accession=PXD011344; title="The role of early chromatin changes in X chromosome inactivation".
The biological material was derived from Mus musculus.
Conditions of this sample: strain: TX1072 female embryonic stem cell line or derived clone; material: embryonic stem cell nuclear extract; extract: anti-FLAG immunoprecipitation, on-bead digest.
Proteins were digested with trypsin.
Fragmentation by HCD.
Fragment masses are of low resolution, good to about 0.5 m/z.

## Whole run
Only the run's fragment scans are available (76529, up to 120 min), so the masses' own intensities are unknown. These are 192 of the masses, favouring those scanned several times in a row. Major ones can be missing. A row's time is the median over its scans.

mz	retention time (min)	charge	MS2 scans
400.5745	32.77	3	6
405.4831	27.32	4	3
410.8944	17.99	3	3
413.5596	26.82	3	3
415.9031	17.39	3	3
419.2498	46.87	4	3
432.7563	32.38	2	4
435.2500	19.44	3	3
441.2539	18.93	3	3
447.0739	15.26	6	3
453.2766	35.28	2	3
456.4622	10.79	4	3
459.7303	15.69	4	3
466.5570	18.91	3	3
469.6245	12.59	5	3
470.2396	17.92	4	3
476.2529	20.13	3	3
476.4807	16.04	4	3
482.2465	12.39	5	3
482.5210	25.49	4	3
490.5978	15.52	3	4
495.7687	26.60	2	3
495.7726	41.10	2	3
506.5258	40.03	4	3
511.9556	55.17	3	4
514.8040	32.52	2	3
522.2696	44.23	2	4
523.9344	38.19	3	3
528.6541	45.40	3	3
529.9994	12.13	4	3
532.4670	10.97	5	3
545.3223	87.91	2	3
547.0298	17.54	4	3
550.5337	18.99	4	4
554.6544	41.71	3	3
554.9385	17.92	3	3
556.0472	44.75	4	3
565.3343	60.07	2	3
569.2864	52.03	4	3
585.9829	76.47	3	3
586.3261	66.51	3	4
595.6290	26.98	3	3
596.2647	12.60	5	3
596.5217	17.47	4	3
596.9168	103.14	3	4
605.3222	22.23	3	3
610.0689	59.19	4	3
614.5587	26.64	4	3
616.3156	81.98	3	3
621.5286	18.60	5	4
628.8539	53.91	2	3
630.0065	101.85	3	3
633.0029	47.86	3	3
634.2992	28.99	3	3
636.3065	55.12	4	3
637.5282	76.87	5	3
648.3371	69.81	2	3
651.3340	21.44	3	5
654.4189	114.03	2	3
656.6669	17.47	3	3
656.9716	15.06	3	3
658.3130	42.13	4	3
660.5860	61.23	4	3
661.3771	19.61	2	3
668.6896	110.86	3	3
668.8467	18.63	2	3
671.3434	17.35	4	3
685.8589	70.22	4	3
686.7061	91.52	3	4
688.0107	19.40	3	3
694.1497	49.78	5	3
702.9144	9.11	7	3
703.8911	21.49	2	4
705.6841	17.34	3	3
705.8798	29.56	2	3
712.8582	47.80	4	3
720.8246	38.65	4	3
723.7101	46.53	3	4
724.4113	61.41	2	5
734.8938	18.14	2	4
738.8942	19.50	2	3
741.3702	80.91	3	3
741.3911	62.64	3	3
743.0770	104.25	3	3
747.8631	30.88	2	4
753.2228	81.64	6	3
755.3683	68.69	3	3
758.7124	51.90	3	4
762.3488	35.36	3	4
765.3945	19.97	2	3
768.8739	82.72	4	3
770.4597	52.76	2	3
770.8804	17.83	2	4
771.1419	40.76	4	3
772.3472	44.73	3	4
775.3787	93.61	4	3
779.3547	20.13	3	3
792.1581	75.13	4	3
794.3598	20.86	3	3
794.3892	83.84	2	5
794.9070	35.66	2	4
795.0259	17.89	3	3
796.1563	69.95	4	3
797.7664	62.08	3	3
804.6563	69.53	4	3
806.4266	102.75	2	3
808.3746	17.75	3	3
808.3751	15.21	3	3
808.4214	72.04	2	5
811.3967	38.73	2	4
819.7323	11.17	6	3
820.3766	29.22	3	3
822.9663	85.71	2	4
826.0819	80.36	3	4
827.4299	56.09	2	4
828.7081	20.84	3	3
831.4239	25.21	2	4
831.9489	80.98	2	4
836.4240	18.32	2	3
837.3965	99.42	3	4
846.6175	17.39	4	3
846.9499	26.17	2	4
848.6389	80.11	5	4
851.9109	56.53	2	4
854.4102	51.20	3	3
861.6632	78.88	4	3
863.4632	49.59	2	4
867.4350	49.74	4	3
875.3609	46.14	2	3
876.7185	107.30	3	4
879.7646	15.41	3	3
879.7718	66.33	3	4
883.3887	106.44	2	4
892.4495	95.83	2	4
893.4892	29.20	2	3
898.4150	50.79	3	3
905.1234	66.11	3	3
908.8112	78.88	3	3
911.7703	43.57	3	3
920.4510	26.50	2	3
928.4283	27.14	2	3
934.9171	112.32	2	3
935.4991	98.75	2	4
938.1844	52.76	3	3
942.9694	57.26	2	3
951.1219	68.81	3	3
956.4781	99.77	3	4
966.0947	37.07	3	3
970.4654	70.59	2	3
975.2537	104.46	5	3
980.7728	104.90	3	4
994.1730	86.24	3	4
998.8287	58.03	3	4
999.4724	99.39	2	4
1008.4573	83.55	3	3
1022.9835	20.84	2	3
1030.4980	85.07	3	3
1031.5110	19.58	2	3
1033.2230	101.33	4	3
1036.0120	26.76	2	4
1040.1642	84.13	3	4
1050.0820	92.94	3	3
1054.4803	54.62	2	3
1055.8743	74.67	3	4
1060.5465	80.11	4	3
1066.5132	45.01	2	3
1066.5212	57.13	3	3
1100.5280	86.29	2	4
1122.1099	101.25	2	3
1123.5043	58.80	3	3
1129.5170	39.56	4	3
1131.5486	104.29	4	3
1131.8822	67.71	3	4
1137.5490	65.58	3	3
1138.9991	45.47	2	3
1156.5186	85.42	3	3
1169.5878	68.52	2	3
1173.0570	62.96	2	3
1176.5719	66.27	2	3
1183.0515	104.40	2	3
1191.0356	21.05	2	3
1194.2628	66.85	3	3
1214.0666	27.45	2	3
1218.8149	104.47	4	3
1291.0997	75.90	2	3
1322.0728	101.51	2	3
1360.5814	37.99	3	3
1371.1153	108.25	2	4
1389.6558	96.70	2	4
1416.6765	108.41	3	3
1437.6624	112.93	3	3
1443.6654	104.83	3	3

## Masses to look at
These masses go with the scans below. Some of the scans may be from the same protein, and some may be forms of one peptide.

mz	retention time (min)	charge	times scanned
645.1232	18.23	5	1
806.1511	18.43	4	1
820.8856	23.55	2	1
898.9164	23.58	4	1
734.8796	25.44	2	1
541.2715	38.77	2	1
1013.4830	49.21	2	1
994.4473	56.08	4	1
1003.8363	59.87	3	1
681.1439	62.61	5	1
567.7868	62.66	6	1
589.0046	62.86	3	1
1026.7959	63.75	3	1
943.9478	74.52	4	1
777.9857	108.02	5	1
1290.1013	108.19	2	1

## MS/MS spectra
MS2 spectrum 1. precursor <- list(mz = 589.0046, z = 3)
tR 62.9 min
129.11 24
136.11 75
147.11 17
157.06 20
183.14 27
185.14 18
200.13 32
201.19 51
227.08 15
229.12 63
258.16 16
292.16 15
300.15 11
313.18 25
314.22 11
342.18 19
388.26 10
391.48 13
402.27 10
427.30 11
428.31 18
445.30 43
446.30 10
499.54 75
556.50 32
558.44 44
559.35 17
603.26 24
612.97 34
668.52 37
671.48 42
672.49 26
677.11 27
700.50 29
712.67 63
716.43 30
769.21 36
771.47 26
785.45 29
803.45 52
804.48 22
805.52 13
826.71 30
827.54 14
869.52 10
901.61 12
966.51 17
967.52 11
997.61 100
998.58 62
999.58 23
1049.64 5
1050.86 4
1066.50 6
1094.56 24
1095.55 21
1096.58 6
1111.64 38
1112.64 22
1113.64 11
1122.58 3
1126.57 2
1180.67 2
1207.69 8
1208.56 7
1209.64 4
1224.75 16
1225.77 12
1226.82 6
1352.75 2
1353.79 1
Match: IDIAQLNPEALGNIRK 0.99
Source protein: Borealin (Cdca8, Q8BHX3)
Peak assignments:
129.11: y1-18
147.11: y1
201.19: a2
229.12: b2
342.18: b3
499.54: y9^2
556.50: y10^2
612.97: y11^2
677.11: y12^2
700.50: y6
712.67: y13^2
769.21: y14^2
771.47: y7
826.71: y15^2
997.61: y9
998.58: y9 iso1
1111.64: y10
1112.64: y10 iso1
1207.69: y11-17 or a12
1224.75: y11
1225.77: y11 iso1
1352.75: y12
1353.79: y12 iso1

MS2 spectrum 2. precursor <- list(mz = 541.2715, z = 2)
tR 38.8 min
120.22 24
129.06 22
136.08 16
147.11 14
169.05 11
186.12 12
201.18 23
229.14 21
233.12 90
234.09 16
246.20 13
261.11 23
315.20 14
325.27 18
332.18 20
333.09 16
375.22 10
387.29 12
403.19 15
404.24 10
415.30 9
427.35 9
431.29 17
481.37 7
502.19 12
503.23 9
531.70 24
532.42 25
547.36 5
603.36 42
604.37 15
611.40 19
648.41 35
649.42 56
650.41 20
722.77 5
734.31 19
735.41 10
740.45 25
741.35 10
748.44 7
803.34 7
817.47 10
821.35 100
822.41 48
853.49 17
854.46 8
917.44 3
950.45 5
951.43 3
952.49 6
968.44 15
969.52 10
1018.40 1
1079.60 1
Match: LFSMGDVNAK 0.99
Source protein: KN motif and ankyrin repeat domain-containing protein 3 (Kank3, Q9Z1P7)
Peak assignments:
129.06: y1-18
147.11: y1
201.18: y2-17
233.12: a2
261.11: b2
315.20: y3-17
332.18: y3
431.29: y4
532.42: precursor-18^2
603.36: y6
604.37: y6 iso1
734.31: y7
735.41: y7 iso1
803.34: y8-18
821.35: y8
822.41: y8 iso1
917.44: b9-18
950.45: y9-18
968.44: y9
969.52: y9 iso1

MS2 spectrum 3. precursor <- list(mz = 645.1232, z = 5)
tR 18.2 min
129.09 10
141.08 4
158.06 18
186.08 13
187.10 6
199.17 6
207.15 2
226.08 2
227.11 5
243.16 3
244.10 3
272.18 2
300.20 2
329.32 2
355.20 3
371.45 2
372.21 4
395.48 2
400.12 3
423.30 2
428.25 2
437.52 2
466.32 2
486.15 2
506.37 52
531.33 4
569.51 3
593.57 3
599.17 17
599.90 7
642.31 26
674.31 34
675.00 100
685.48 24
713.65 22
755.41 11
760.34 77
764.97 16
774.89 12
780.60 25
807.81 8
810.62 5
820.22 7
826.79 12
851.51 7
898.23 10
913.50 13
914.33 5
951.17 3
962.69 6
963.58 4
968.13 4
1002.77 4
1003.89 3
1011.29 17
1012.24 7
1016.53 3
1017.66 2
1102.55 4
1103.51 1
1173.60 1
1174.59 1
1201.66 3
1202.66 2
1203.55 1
Match: NAGEIGEMKDGVPEGTQLQAHRNPTYRPR 0.99
Source protein: Isoform 2 of Y-box-binding protein 3 (Ybx3, Q9JKB3-2) (or a close relative)
Peak assignments:
158.06: a2 or y1-17
186.08: b2
226.08: b3-17
243.16: b3
272.18: y2
355.20: b4-17
372.21: b4
428.25: y3
599.17: y15^3 or y9^2
642.31: y16^3
674.31: y17^3 or y5-18
755.41: y12^2
764.97: y20^3
898.23: y15^2
913.50: b9-17 or y24^3
962.69: y16^2
1011.29: y17^2
1102.55: b11
1103.51: b11 iso1

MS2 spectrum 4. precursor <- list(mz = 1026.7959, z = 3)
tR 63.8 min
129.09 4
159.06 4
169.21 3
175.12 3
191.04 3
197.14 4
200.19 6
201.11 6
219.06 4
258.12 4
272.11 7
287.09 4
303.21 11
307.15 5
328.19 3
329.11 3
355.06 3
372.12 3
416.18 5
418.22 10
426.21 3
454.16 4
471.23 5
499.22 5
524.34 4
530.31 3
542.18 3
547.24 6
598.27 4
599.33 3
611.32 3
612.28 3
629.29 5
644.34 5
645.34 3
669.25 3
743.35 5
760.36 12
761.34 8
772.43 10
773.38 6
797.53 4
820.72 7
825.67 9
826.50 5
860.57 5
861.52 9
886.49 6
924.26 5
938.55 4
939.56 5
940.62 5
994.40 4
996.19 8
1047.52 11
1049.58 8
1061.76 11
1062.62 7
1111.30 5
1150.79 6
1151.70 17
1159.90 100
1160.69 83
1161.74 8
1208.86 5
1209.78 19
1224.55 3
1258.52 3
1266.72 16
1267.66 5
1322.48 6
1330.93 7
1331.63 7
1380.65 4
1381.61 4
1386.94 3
Match: no reliable match

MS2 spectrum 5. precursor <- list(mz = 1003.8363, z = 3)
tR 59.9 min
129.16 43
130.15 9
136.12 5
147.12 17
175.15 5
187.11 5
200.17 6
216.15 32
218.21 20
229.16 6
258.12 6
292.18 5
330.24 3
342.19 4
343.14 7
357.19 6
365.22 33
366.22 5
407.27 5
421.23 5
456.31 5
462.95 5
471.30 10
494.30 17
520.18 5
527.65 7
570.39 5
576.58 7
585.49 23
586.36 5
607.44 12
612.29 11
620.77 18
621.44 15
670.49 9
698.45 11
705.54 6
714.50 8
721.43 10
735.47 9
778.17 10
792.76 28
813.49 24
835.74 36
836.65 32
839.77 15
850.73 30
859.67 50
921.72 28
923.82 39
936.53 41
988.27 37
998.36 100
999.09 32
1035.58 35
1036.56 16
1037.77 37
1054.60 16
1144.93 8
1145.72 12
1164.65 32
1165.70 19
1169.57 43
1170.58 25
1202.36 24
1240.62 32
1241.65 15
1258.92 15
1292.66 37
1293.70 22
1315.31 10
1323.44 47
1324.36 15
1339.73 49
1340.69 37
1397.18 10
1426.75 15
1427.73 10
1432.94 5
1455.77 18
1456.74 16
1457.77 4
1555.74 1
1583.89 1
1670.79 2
Match: GERLNQDQLDAVSKYQEVTNNLEFAK 0.99
Source protein: Caprin-1 (Caprin1, Q60865)
Peak assignments:
129.16: y1-18
136.12: Imm-Y
147.12: y1
187.11: b2
200.17: y2-18
218.21: y2
343.14: b3
365.22: y3
366.22: y3 iso1
407.27: b7^2
456.31: b4
471.30: b8^2
494.30: y4
570.39: b5
585.49: b10^2
607.44: y5
620.77: b11^2
670.49: b12^2 or a6
698.45: b6
721.43: y6
778.17: b14^2
792.76: y13^2
813.49: b7
835.74: y14^2
839.77: b22^3
850.73: b15-18^2
859.67: b15^2
923.82: b16^2
936.53: y8
988.27: b17^2
1035.58: y9
1037.77: b18^2
1054.60: b9
1144.93: b20^2
1164.65: y10
1165.70: y10 iso1
1169.57: b10
1170.58: b10 iso1
1202.36: b21^2
1240.62: b11
1241.65: b11 iso1
1258.92: b22^2
1292.66: y11
1293.70: y11 iso1
1323.44: b23^2
1339.73: b12
1340.69: b12 iso1
1397.18: b24^2
1426.75: b13
1427.73: b13 iso1
1455.77: y12
1456.74: y12 iso1
1583.89: y13
1670.79: y14

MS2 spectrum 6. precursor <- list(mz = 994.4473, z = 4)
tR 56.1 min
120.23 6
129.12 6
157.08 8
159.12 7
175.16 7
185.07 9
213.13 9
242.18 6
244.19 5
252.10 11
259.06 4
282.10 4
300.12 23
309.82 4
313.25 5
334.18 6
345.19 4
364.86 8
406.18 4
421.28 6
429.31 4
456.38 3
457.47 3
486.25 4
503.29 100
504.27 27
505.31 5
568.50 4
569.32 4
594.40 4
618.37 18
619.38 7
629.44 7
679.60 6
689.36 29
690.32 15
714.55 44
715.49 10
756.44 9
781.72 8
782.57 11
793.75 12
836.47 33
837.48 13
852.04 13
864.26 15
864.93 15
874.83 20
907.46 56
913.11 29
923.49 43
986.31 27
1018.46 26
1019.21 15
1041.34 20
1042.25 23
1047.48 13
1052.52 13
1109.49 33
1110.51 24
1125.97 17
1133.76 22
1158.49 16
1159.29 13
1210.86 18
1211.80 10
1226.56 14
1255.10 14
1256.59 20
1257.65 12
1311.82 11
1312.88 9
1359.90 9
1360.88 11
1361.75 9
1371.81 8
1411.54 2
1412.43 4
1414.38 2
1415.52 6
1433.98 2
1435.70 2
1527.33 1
Match: SPDPEMVPRGS(ph)PVRHSPPELSQEEFGESFADPGSSR 0.65 or SPDPEMVPRGSPVRHS(ph)PPELSQEEFGESFADPGSSR 0.20
Source protein: Protein transport protein Sec16A (Sec16a, E9QAT4)
Peak assignments for the first candidate:
120.23: Imm-F
157.08: a2
175.16: y1
185.07: b2
244.19: y2-18
252.10: y5^2
282.10: b3-18
300.12: b3
309.82: y6^2
345.19: y7^2
406.18: y4
486.25: y5-17
503.29: y5
504.27: y5 iso1
568.50: b11-98^2
618.37: y6
619.38: y6 iso1
689.36: y7
690.32: y7 iso1
756.44: b7
793.75: b14^2
836.47: y8
837.48: y8 iso1
864.26: b23^3
907.46: b24^3
923.49: y9
986.31: y18^2
1018.46: b27^3 or b19-98^2
1047.48: b28^3
1052.52: y10
1109.49: y11
1110.51: y11 iso1
1256.59: y12
1257.65: y12 iso1
1371.81: y25^2

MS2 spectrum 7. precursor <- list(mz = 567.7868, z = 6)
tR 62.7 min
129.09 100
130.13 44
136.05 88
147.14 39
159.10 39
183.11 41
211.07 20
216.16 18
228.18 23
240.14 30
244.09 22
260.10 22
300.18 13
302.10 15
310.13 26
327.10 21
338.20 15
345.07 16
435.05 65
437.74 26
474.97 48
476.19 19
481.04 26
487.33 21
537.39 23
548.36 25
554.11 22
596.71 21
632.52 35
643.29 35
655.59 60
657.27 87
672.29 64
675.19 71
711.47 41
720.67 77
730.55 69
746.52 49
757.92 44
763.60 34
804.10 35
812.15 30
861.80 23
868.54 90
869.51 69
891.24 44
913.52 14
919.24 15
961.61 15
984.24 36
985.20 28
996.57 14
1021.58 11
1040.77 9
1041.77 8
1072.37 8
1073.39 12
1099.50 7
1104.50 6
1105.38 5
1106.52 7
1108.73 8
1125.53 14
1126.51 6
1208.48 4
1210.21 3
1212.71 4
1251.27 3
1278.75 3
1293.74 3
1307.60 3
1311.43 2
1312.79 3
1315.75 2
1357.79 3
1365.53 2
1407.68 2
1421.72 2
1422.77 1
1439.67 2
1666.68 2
Match: LNEQYEHASIHLWDLLEGKEKPVCGTTYK 0.99
Source protein: Caprin-1 (Caprin1, Q60865)
Peak assignments:
129.09: y1-18
136.05: Imm-Y
147.14: y1
159.10: Imm-W
211.07: b2-17
228.18: b2
310.13: y2
435.05: y8^2
672.29: y6
720.67: y13^2
868.54: y8
891.24: y16^2
919.24: y24^3
984.24: y17^2
996.57: y9
1040.77: y18^2
1072.37: b9
1125.53: y10
1126.51: y10 iso1
1293.74: y12-17
1365.53: b23^2
1421.72: y13-18
1422.77: y13-18 iso1
1439.67: y13

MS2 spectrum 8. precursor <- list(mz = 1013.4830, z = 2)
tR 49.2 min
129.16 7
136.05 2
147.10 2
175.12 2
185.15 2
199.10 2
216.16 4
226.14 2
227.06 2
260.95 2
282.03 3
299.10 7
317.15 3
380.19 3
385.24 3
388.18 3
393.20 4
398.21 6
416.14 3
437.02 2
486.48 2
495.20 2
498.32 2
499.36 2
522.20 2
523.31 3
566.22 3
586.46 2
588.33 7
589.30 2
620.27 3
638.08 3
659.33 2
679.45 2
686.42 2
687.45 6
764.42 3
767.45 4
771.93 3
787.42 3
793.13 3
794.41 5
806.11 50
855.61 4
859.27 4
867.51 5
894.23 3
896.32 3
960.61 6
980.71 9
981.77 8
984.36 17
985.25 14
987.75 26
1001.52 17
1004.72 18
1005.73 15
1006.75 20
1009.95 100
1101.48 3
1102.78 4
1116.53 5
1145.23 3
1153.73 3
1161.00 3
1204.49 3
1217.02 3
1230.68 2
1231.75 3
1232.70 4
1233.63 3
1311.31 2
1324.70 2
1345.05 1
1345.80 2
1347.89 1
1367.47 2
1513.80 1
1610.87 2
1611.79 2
Match: QSTVPPANDAWGDVPGTGTR 0.99
Source protein: Protein transport protein Sec16A (Sec16a, E9QAT4)
Peak assignments:
175.12: y1
199.10: b2-17
216.16: b2
299.10: b3-18
317.15: b3
388.18: a4
398.21: b4-18
523.31: y10^2
588.33: y6
589.30: y6 iso1
687.45: y7
767.45: a8
806.11: y16^2
855.61: y17^2
1004.72: precursor-18^2
1116.53: y11
1231.75: y12
1513.80: y15
1610.87: y16
1611.79: y16 iso1

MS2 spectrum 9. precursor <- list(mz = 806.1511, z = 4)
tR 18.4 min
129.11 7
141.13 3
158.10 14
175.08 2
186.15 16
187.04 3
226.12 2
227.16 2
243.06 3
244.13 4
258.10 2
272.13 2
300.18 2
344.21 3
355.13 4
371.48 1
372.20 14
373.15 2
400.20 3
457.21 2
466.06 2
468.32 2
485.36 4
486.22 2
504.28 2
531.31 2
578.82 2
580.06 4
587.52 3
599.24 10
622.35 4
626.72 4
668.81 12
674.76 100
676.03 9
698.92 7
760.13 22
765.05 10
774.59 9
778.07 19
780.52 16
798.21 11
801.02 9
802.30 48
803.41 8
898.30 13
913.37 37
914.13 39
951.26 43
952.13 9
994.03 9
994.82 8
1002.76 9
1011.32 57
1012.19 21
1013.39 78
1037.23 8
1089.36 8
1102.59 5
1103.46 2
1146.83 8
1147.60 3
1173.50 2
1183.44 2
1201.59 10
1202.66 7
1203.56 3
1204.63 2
The same neutral mass as scan 3, in a different charge state and at about the same time. Shared peaks include scan 3's b2, b3, b4, b11, y2, y15^2, y17^2 and y20^3.
Match: NAGEIGEMKDGVPEGTQLQAHRNPTYRPR 0.99
Source protein: Isoform 2 of Y-box-binding protein 3 (Ybx3, Q9JKB3-2) (or a close relative)
Peak assignments:
158.10: a2 or y1-17
175.08: y1
186.15: b2
226.12: b3-17
243.06: b3
272.13: y2
344.21: a4
355.13: b4-17
372.20: b4
373.15: b4 iso1
468.32: b5-17
485.36: b5
486.22: b5 iso1
599.24: y15^3 or y9^2
674.76: y17^3
765.05: y20^3
802.30: b8
803.41: b8 iso1
898.30: y15^2
913.37: y24^3 or b9-17
914.13: b18^2
951.26: y25^3
994.03: y26^3
1011.32: y17^2
1013.39: b20^2
1089.36: y19^2
1102.59: b11
1103.46: b11 iso1
1146.83: y20^2
1201.59: b12
1202.66: b12 iso1

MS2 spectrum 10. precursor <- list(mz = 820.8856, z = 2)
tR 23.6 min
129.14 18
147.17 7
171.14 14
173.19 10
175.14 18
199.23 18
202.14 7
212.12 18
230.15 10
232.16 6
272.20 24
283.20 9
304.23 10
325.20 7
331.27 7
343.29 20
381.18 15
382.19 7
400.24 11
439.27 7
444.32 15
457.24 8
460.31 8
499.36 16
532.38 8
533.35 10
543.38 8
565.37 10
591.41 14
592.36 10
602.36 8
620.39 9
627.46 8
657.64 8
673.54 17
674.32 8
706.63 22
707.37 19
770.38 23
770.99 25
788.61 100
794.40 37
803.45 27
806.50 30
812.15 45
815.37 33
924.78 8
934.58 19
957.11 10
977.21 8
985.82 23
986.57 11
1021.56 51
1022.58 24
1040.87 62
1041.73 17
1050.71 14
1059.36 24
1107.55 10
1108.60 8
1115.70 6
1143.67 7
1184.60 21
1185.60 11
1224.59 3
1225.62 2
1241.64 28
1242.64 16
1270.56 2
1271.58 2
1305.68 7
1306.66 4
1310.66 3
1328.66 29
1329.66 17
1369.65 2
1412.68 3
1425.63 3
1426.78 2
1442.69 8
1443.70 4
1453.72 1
Match: TPNSGYSQSQFTAPR 0.99
Source protein: Caprin-1 (Caprin1, Q60865)
Peak assignments:
171.14: a2
175.14: y1
199.23: b2
272.20: y2
325.20: y3-18
343.29: y3
400.24: b4
439.27: b5-18
444.32: y4
457.24: b5
591.41: y5
602.36: b6-18
620.39: b6
707.37: b7
770.38: y14^2
806.50: y7
812.15: precursor-18^2
934.58: y8
1021.56: y9
1022.58: y9 iso1
1184.60: y10
1185.60: y10 iso1
1224.59: y11-17
1225.62: y11-17 iso1
1241.64: y11
1242.64: y11 iso1
1270.56: a12
1310.66: y12-18
1328.66: y12
1329.66: y12 iso1
1369.65: b13
1425.63: y13-17
1426.78: y13-17 iso1
1442.69: y13
1443.70: y13 iso1

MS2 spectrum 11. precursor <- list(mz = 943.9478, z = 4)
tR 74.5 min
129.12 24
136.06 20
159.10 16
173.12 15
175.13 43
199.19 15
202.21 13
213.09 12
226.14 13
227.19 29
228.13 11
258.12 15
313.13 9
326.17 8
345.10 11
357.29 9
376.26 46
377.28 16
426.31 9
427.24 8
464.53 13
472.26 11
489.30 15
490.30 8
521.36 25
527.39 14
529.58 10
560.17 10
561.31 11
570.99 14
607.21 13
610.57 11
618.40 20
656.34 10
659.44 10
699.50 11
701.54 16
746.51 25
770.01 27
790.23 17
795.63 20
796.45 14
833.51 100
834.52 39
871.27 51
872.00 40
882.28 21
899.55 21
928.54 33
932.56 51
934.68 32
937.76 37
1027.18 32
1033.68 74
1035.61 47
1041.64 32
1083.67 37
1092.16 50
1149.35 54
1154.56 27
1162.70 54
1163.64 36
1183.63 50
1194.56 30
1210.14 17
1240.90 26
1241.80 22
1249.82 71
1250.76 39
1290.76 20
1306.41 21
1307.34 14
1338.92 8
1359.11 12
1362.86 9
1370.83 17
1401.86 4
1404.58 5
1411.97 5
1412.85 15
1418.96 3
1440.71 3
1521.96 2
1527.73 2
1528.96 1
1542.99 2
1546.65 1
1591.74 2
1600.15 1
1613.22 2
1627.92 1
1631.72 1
Match: HFNQEGTQLVEESVGHCSSLNSNLETVSQEITQK 0.98
Source protein: Kinesin-like protein KIF11 (Kif11, Q6P9P6)
Peak assignments:
129.12: y1-18
258.12: y2-17
357.29: b6^2
376.26: y3
377.28: y3 iso1
489.30: y4
527.39: b4
618.40: y5
656.34: b5
746.51: y6
833.51: y7
834.52: y7 iso1
871.27: b24^3
932.56: y8
1033.68: y9
1035.61: b19^2
1092.16: b20^2
1149.35: b21^2
1154.56: b10
1162.70: y10
1163.64: y10 iso1
1183.63: b22-18^2
1249.82: b23^2
1306.41: b24^2
1370.83: b25^2

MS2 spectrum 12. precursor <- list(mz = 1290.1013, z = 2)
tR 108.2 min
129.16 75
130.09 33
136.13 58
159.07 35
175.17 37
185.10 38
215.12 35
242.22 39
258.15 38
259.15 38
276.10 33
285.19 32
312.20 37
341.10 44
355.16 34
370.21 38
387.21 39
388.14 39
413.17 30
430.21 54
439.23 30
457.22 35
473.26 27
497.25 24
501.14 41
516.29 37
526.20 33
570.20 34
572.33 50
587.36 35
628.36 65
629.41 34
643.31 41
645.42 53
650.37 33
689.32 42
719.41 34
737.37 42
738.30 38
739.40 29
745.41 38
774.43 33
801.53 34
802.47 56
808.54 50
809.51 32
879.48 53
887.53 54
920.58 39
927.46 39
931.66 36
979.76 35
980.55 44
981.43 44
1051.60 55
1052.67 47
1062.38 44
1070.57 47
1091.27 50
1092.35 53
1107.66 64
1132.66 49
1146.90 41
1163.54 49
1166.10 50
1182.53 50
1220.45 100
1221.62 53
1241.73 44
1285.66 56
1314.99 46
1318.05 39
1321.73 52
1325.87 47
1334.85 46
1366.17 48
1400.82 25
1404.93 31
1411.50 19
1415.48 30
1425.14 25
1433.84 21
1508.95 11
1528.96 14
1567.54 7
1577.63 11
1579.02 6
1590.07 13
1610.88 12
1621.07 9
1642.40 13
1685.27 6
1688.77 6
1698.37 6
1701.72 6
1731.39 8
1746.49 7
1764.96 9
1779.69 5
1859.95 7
Match: not identified

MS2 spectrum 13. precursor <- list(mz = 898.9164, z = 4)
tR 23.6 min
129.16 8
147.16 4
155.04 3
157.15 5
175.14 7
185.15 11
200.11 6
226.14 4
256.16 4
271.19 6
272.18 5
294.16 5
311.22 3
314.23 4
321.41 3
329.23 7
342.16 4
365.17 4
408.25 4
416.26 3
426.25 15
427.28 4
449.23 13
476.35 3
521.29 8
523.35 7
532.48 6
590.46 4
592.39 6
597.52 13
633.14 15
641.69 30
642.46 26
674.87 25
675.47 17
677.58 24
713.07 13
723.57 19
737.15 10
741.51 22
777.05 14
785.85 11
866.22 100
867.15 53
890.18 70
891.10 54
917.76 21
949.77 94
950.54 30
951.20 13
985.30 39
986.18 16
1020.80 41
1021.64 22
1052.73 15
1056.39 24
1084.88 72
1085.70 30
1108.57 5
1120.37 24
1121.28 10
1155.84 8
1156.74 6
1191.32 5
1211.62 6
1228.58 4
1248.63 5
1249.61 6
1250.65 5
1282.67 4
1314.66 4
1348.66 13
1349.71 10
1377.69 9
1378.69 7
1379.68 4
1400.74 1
Match: SSGPPPPSGSSGSEAAAGAAAPASQ(deam)HPATGTGAVQTEAM(ox)K 0.90
Source protein: Caprin-1 (Caprin1, Q60865)
Peak assignments:
129.16: y1-18
157.15: b2-18
175.14: b2
294.16: y2
311.22: b4-18
329.23: b4
365.17: y3
408.25: b5-18
426.25: b5
427.28: b5 iso1
523.35: b6
592.39: a7
677.58: b16^2
713.07: b17^2
723.57: y6
741.51: b18^2 or y24-18^3
777.05: b19^2
866.22: y17^2
985.30: y20^2
1020.80: y21^2
1056.39: y22^2
1084.88: y23^2
1120.37: y24^2
1211.62: b14
1282.67: b15
1377.69: y14
1378.69: y14 iso1

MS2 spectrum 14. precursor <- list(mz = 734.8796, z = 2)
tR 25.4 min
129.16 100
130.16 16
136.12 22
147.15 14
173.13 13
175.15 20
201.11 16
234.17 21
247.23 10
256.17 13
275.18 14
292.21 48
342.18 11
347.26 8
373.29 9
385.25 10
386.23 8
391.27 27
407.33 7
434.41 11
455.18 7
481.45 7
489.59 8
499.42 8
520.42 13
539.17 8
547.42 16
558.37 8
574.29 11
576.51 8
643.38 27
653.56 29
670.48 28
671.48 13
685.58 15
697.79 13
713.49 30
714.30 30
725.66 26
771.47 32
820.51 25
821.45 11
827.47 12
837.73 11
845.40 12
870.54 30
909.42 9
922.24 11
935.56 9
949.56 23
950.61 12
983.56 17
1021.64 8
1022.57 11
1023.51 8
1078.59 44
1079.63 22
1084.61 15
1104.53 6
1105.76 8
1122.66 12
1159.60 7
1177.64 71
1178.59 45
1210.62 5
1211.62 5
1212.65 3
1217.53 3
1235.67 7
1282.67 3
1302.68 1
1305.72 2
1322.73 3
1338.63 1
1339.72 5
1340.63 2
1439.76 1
Match: YKVEEASDLSISK 0.99
Source protein: Kinesin-like protein KIF11 (Kif11, Q6P9P6)
Peak assignments:
129.16: y1-18
147.15: y1
234.17: y2
275.18: b2-17
292.21: b2
347.26: y3
373.29: b3-18
391.27: b3
434.41: y4
520.42: b4
547.42: y5
653.56: y12^2
820.51: y8
821.45: y8 iso1
949.56: y9
950.61: y9 iso1
1078.59: y10
1079.63: y10 iso1
1104.53: b10-18
1122.66: b10
1159.60: y11-18
1177.64: y11
1178.59: y11 iso1
1217.53: b11-18
1235.67: b11
1322.73: b12

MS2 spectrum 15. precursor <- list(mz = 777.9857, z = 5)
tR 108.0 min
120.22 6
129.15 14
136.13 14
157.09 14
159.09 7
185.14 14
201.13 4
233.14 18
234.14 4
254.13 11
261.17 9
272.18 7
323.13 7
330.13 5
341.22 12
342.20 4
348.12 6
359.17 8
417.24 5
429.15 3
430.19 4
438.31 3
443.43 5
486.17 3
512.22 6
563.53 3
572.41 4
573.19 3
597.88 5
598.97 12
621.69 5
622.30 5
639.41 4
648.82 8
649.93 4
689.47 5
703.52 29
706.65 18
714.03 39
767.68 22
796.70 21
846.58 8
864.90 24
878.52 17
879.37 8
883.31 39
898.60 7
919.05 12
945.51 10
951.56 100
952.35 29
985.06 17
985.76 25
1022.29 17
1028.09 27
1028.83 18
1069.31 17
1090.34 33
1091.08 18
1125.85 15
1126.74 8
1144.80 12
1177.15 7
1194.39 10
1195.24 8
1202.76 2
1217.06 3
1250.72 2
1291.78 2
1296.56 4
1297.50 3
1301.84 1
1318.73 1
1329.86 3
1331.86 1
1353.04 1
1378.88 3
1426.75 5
Match: SPSSPYSVETPYGFHLDLDFLKYVEEIERGPASR 0.99
Source protein: KN motif and ankyrin repeat domain-containing protein 3 (Kank3, Q9Z1P7)
Peak assignments:
120.22: Imm-F
136.13: Imm-Y
157.09: a2 or y1-18
185.14: b2
254.13: b3-18
272.18: b3
341.22: b4-18
359.17: b4
430.19: y4
438.31: b5-18
443.43: y8^2
572.41: y10^2
703.52: y12^2
767.68: y13^2
796.70: y20^3
864.90: y22^3
919.05: y23^3
951.56: y24^3
985.06: y25^3
1028.09: y26^3
1069.31: y18^2
1090.34: y28^3
1125.85: y19^2
1177.15: b21^2
1194.39: y20^2

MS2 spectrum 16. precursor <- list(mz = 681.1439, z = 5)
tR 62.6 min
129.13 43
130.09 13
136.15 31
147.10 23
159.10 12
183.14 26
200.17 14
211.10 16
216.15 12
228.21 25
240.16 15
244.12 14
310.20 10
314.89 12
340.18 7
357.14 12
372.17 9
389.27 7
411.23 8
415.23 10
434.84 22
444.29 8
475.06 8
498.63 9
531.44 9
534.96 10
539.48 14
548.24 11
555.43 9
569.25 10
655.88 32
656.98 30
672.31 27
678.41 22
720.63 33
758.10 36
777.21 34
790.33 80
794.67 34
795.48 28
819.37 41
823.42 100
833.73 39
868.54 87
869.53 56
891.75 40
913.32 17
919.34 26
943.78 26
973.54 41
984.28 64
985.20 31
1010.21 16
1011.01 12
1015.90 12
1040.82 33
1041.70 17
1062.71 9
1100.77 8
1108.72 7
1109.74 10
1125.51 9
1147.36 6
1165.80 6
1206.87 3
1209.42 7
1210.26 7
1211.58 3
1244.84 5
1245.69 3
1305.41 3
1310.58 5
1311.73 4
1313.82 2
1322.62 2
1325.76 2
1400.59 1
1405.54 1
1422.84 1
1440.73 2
Same neutral mass as scan 7, at another charge and at about the same time. The peaks in common include that scan's y2, y6, y8, y8^2, y10, y13^2, y17^2 and y18^2.
Match: LNEQYEHASIHLWDLLEGKEKPVCGTTYK 0.99
Source protein: Caprin-1 (Caprin1, Q60865)
Peak assignments:
129.13: y1-18
136.15: Imm-Y
147.10: y1
159.10: Imm-W
200.17: a2
211.10: b2-17
228.21: b2
310.20: y2
340.18: b3-17
357.14: b3
389.27: b6^2
411.23: y3
434.84: y8^2
569.25: y5
655.88: y12^2
672.31: y6
720.63: y13^2
777.21: y14^2 or b6
833.73: y15^2
868.54: y8
869.53: y8 iso1
984.28: y17^2
1015.90: y26^3
1040.82: y18^2
1125.51: y10
1165.80: y20^2
1209.42: y21^2
1244.84: y22^2
1310.58: y12
1311.73: y12 iso1
1322.62: b11

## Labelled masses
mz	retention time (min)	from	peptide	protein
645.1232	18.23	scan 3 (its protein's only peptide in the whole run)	NAGEIGEMKDGVPEGTQLQAHRNPTYRPR	Ybx3 (or a close relative) (rests on one peptide)
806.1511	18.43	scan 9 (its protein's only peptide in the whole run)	NAGEIGEMKDGVPEGTQLQAHRNPTYRPR	Ybx3 (or a close relative) (rests on one peptide)
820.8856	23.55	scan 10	TPNSGYSQSQFTAPR	Caprin1
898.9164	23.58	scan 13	SSGPPPPSGSSGSEAAAGAAAPASQ(deam)HPATGTGAVQTEAM(ox)K	Caprin1
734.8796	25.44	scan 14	YKVEEASDLSISK	Kif11
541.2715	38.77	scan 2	LFSMGDVNAK	Kank3
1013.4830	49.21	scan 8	QSTVPPANDAWGDVPGTGTR	Sec16a
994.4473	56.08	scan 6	SPDPEMVPRGS(ph)PVRHSPPELSQEEFGESFADPGSSR (site uncertain)	Sec16a
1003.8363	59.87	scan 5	GERLNQDQLDAVSKYQEVTNNLEFAK	Caprin1
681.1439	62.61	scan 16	LNEQYEHASIHLWDLLEGKEKPVCGTTYK	Caprin1
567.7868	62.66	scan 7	LNEQYEHASIHLWDLLEGKEKPVCGTTYK	Caprin1
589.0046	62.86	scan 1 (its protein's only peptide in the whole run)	IDIAQLNPEALGNIRK	Cdca8 (rests on one peptide)
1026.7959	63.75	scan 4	unassigned	-
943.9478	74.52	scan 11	HFNQEGTQLVEESVGHCSSLNSNLETVSQEITQK	Kif11
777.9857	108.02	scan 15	SPSSPYSVETPYGFHLDLDFLKYVEEIERGPASR	Kank3
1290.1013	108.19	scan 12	unassigned	-

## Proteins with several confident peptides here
- Scans 2 and 15: 2 peptides of KN motif and ankyrin repeat domain-containing protein 3 (Kank3, Q9Z1P7). These scans cover residues 28-61 and 666-675 of its 791 residues.
- Scans 5, 7, 10, 13 and 16: 4 peptides of Caprin-1 (Caprin1, Q60865). These scans cover residues 14-53, 83-108, 201-229 and 644-658 of its 707 residues.
- Scans 6 and 8: 2 peptides of Protein transport protein Sec16A (Sec16a, E9QAT4). These scans cover residues 445-464 and 2043-2078 of its 2357 residues.
- Scans 11 and 14: 2 peptides of Kinesin-like protein KIF11 (Kif11, Q6P9P6). These scans cover residues 784-817 and 1029-1041 of its 1052 residues.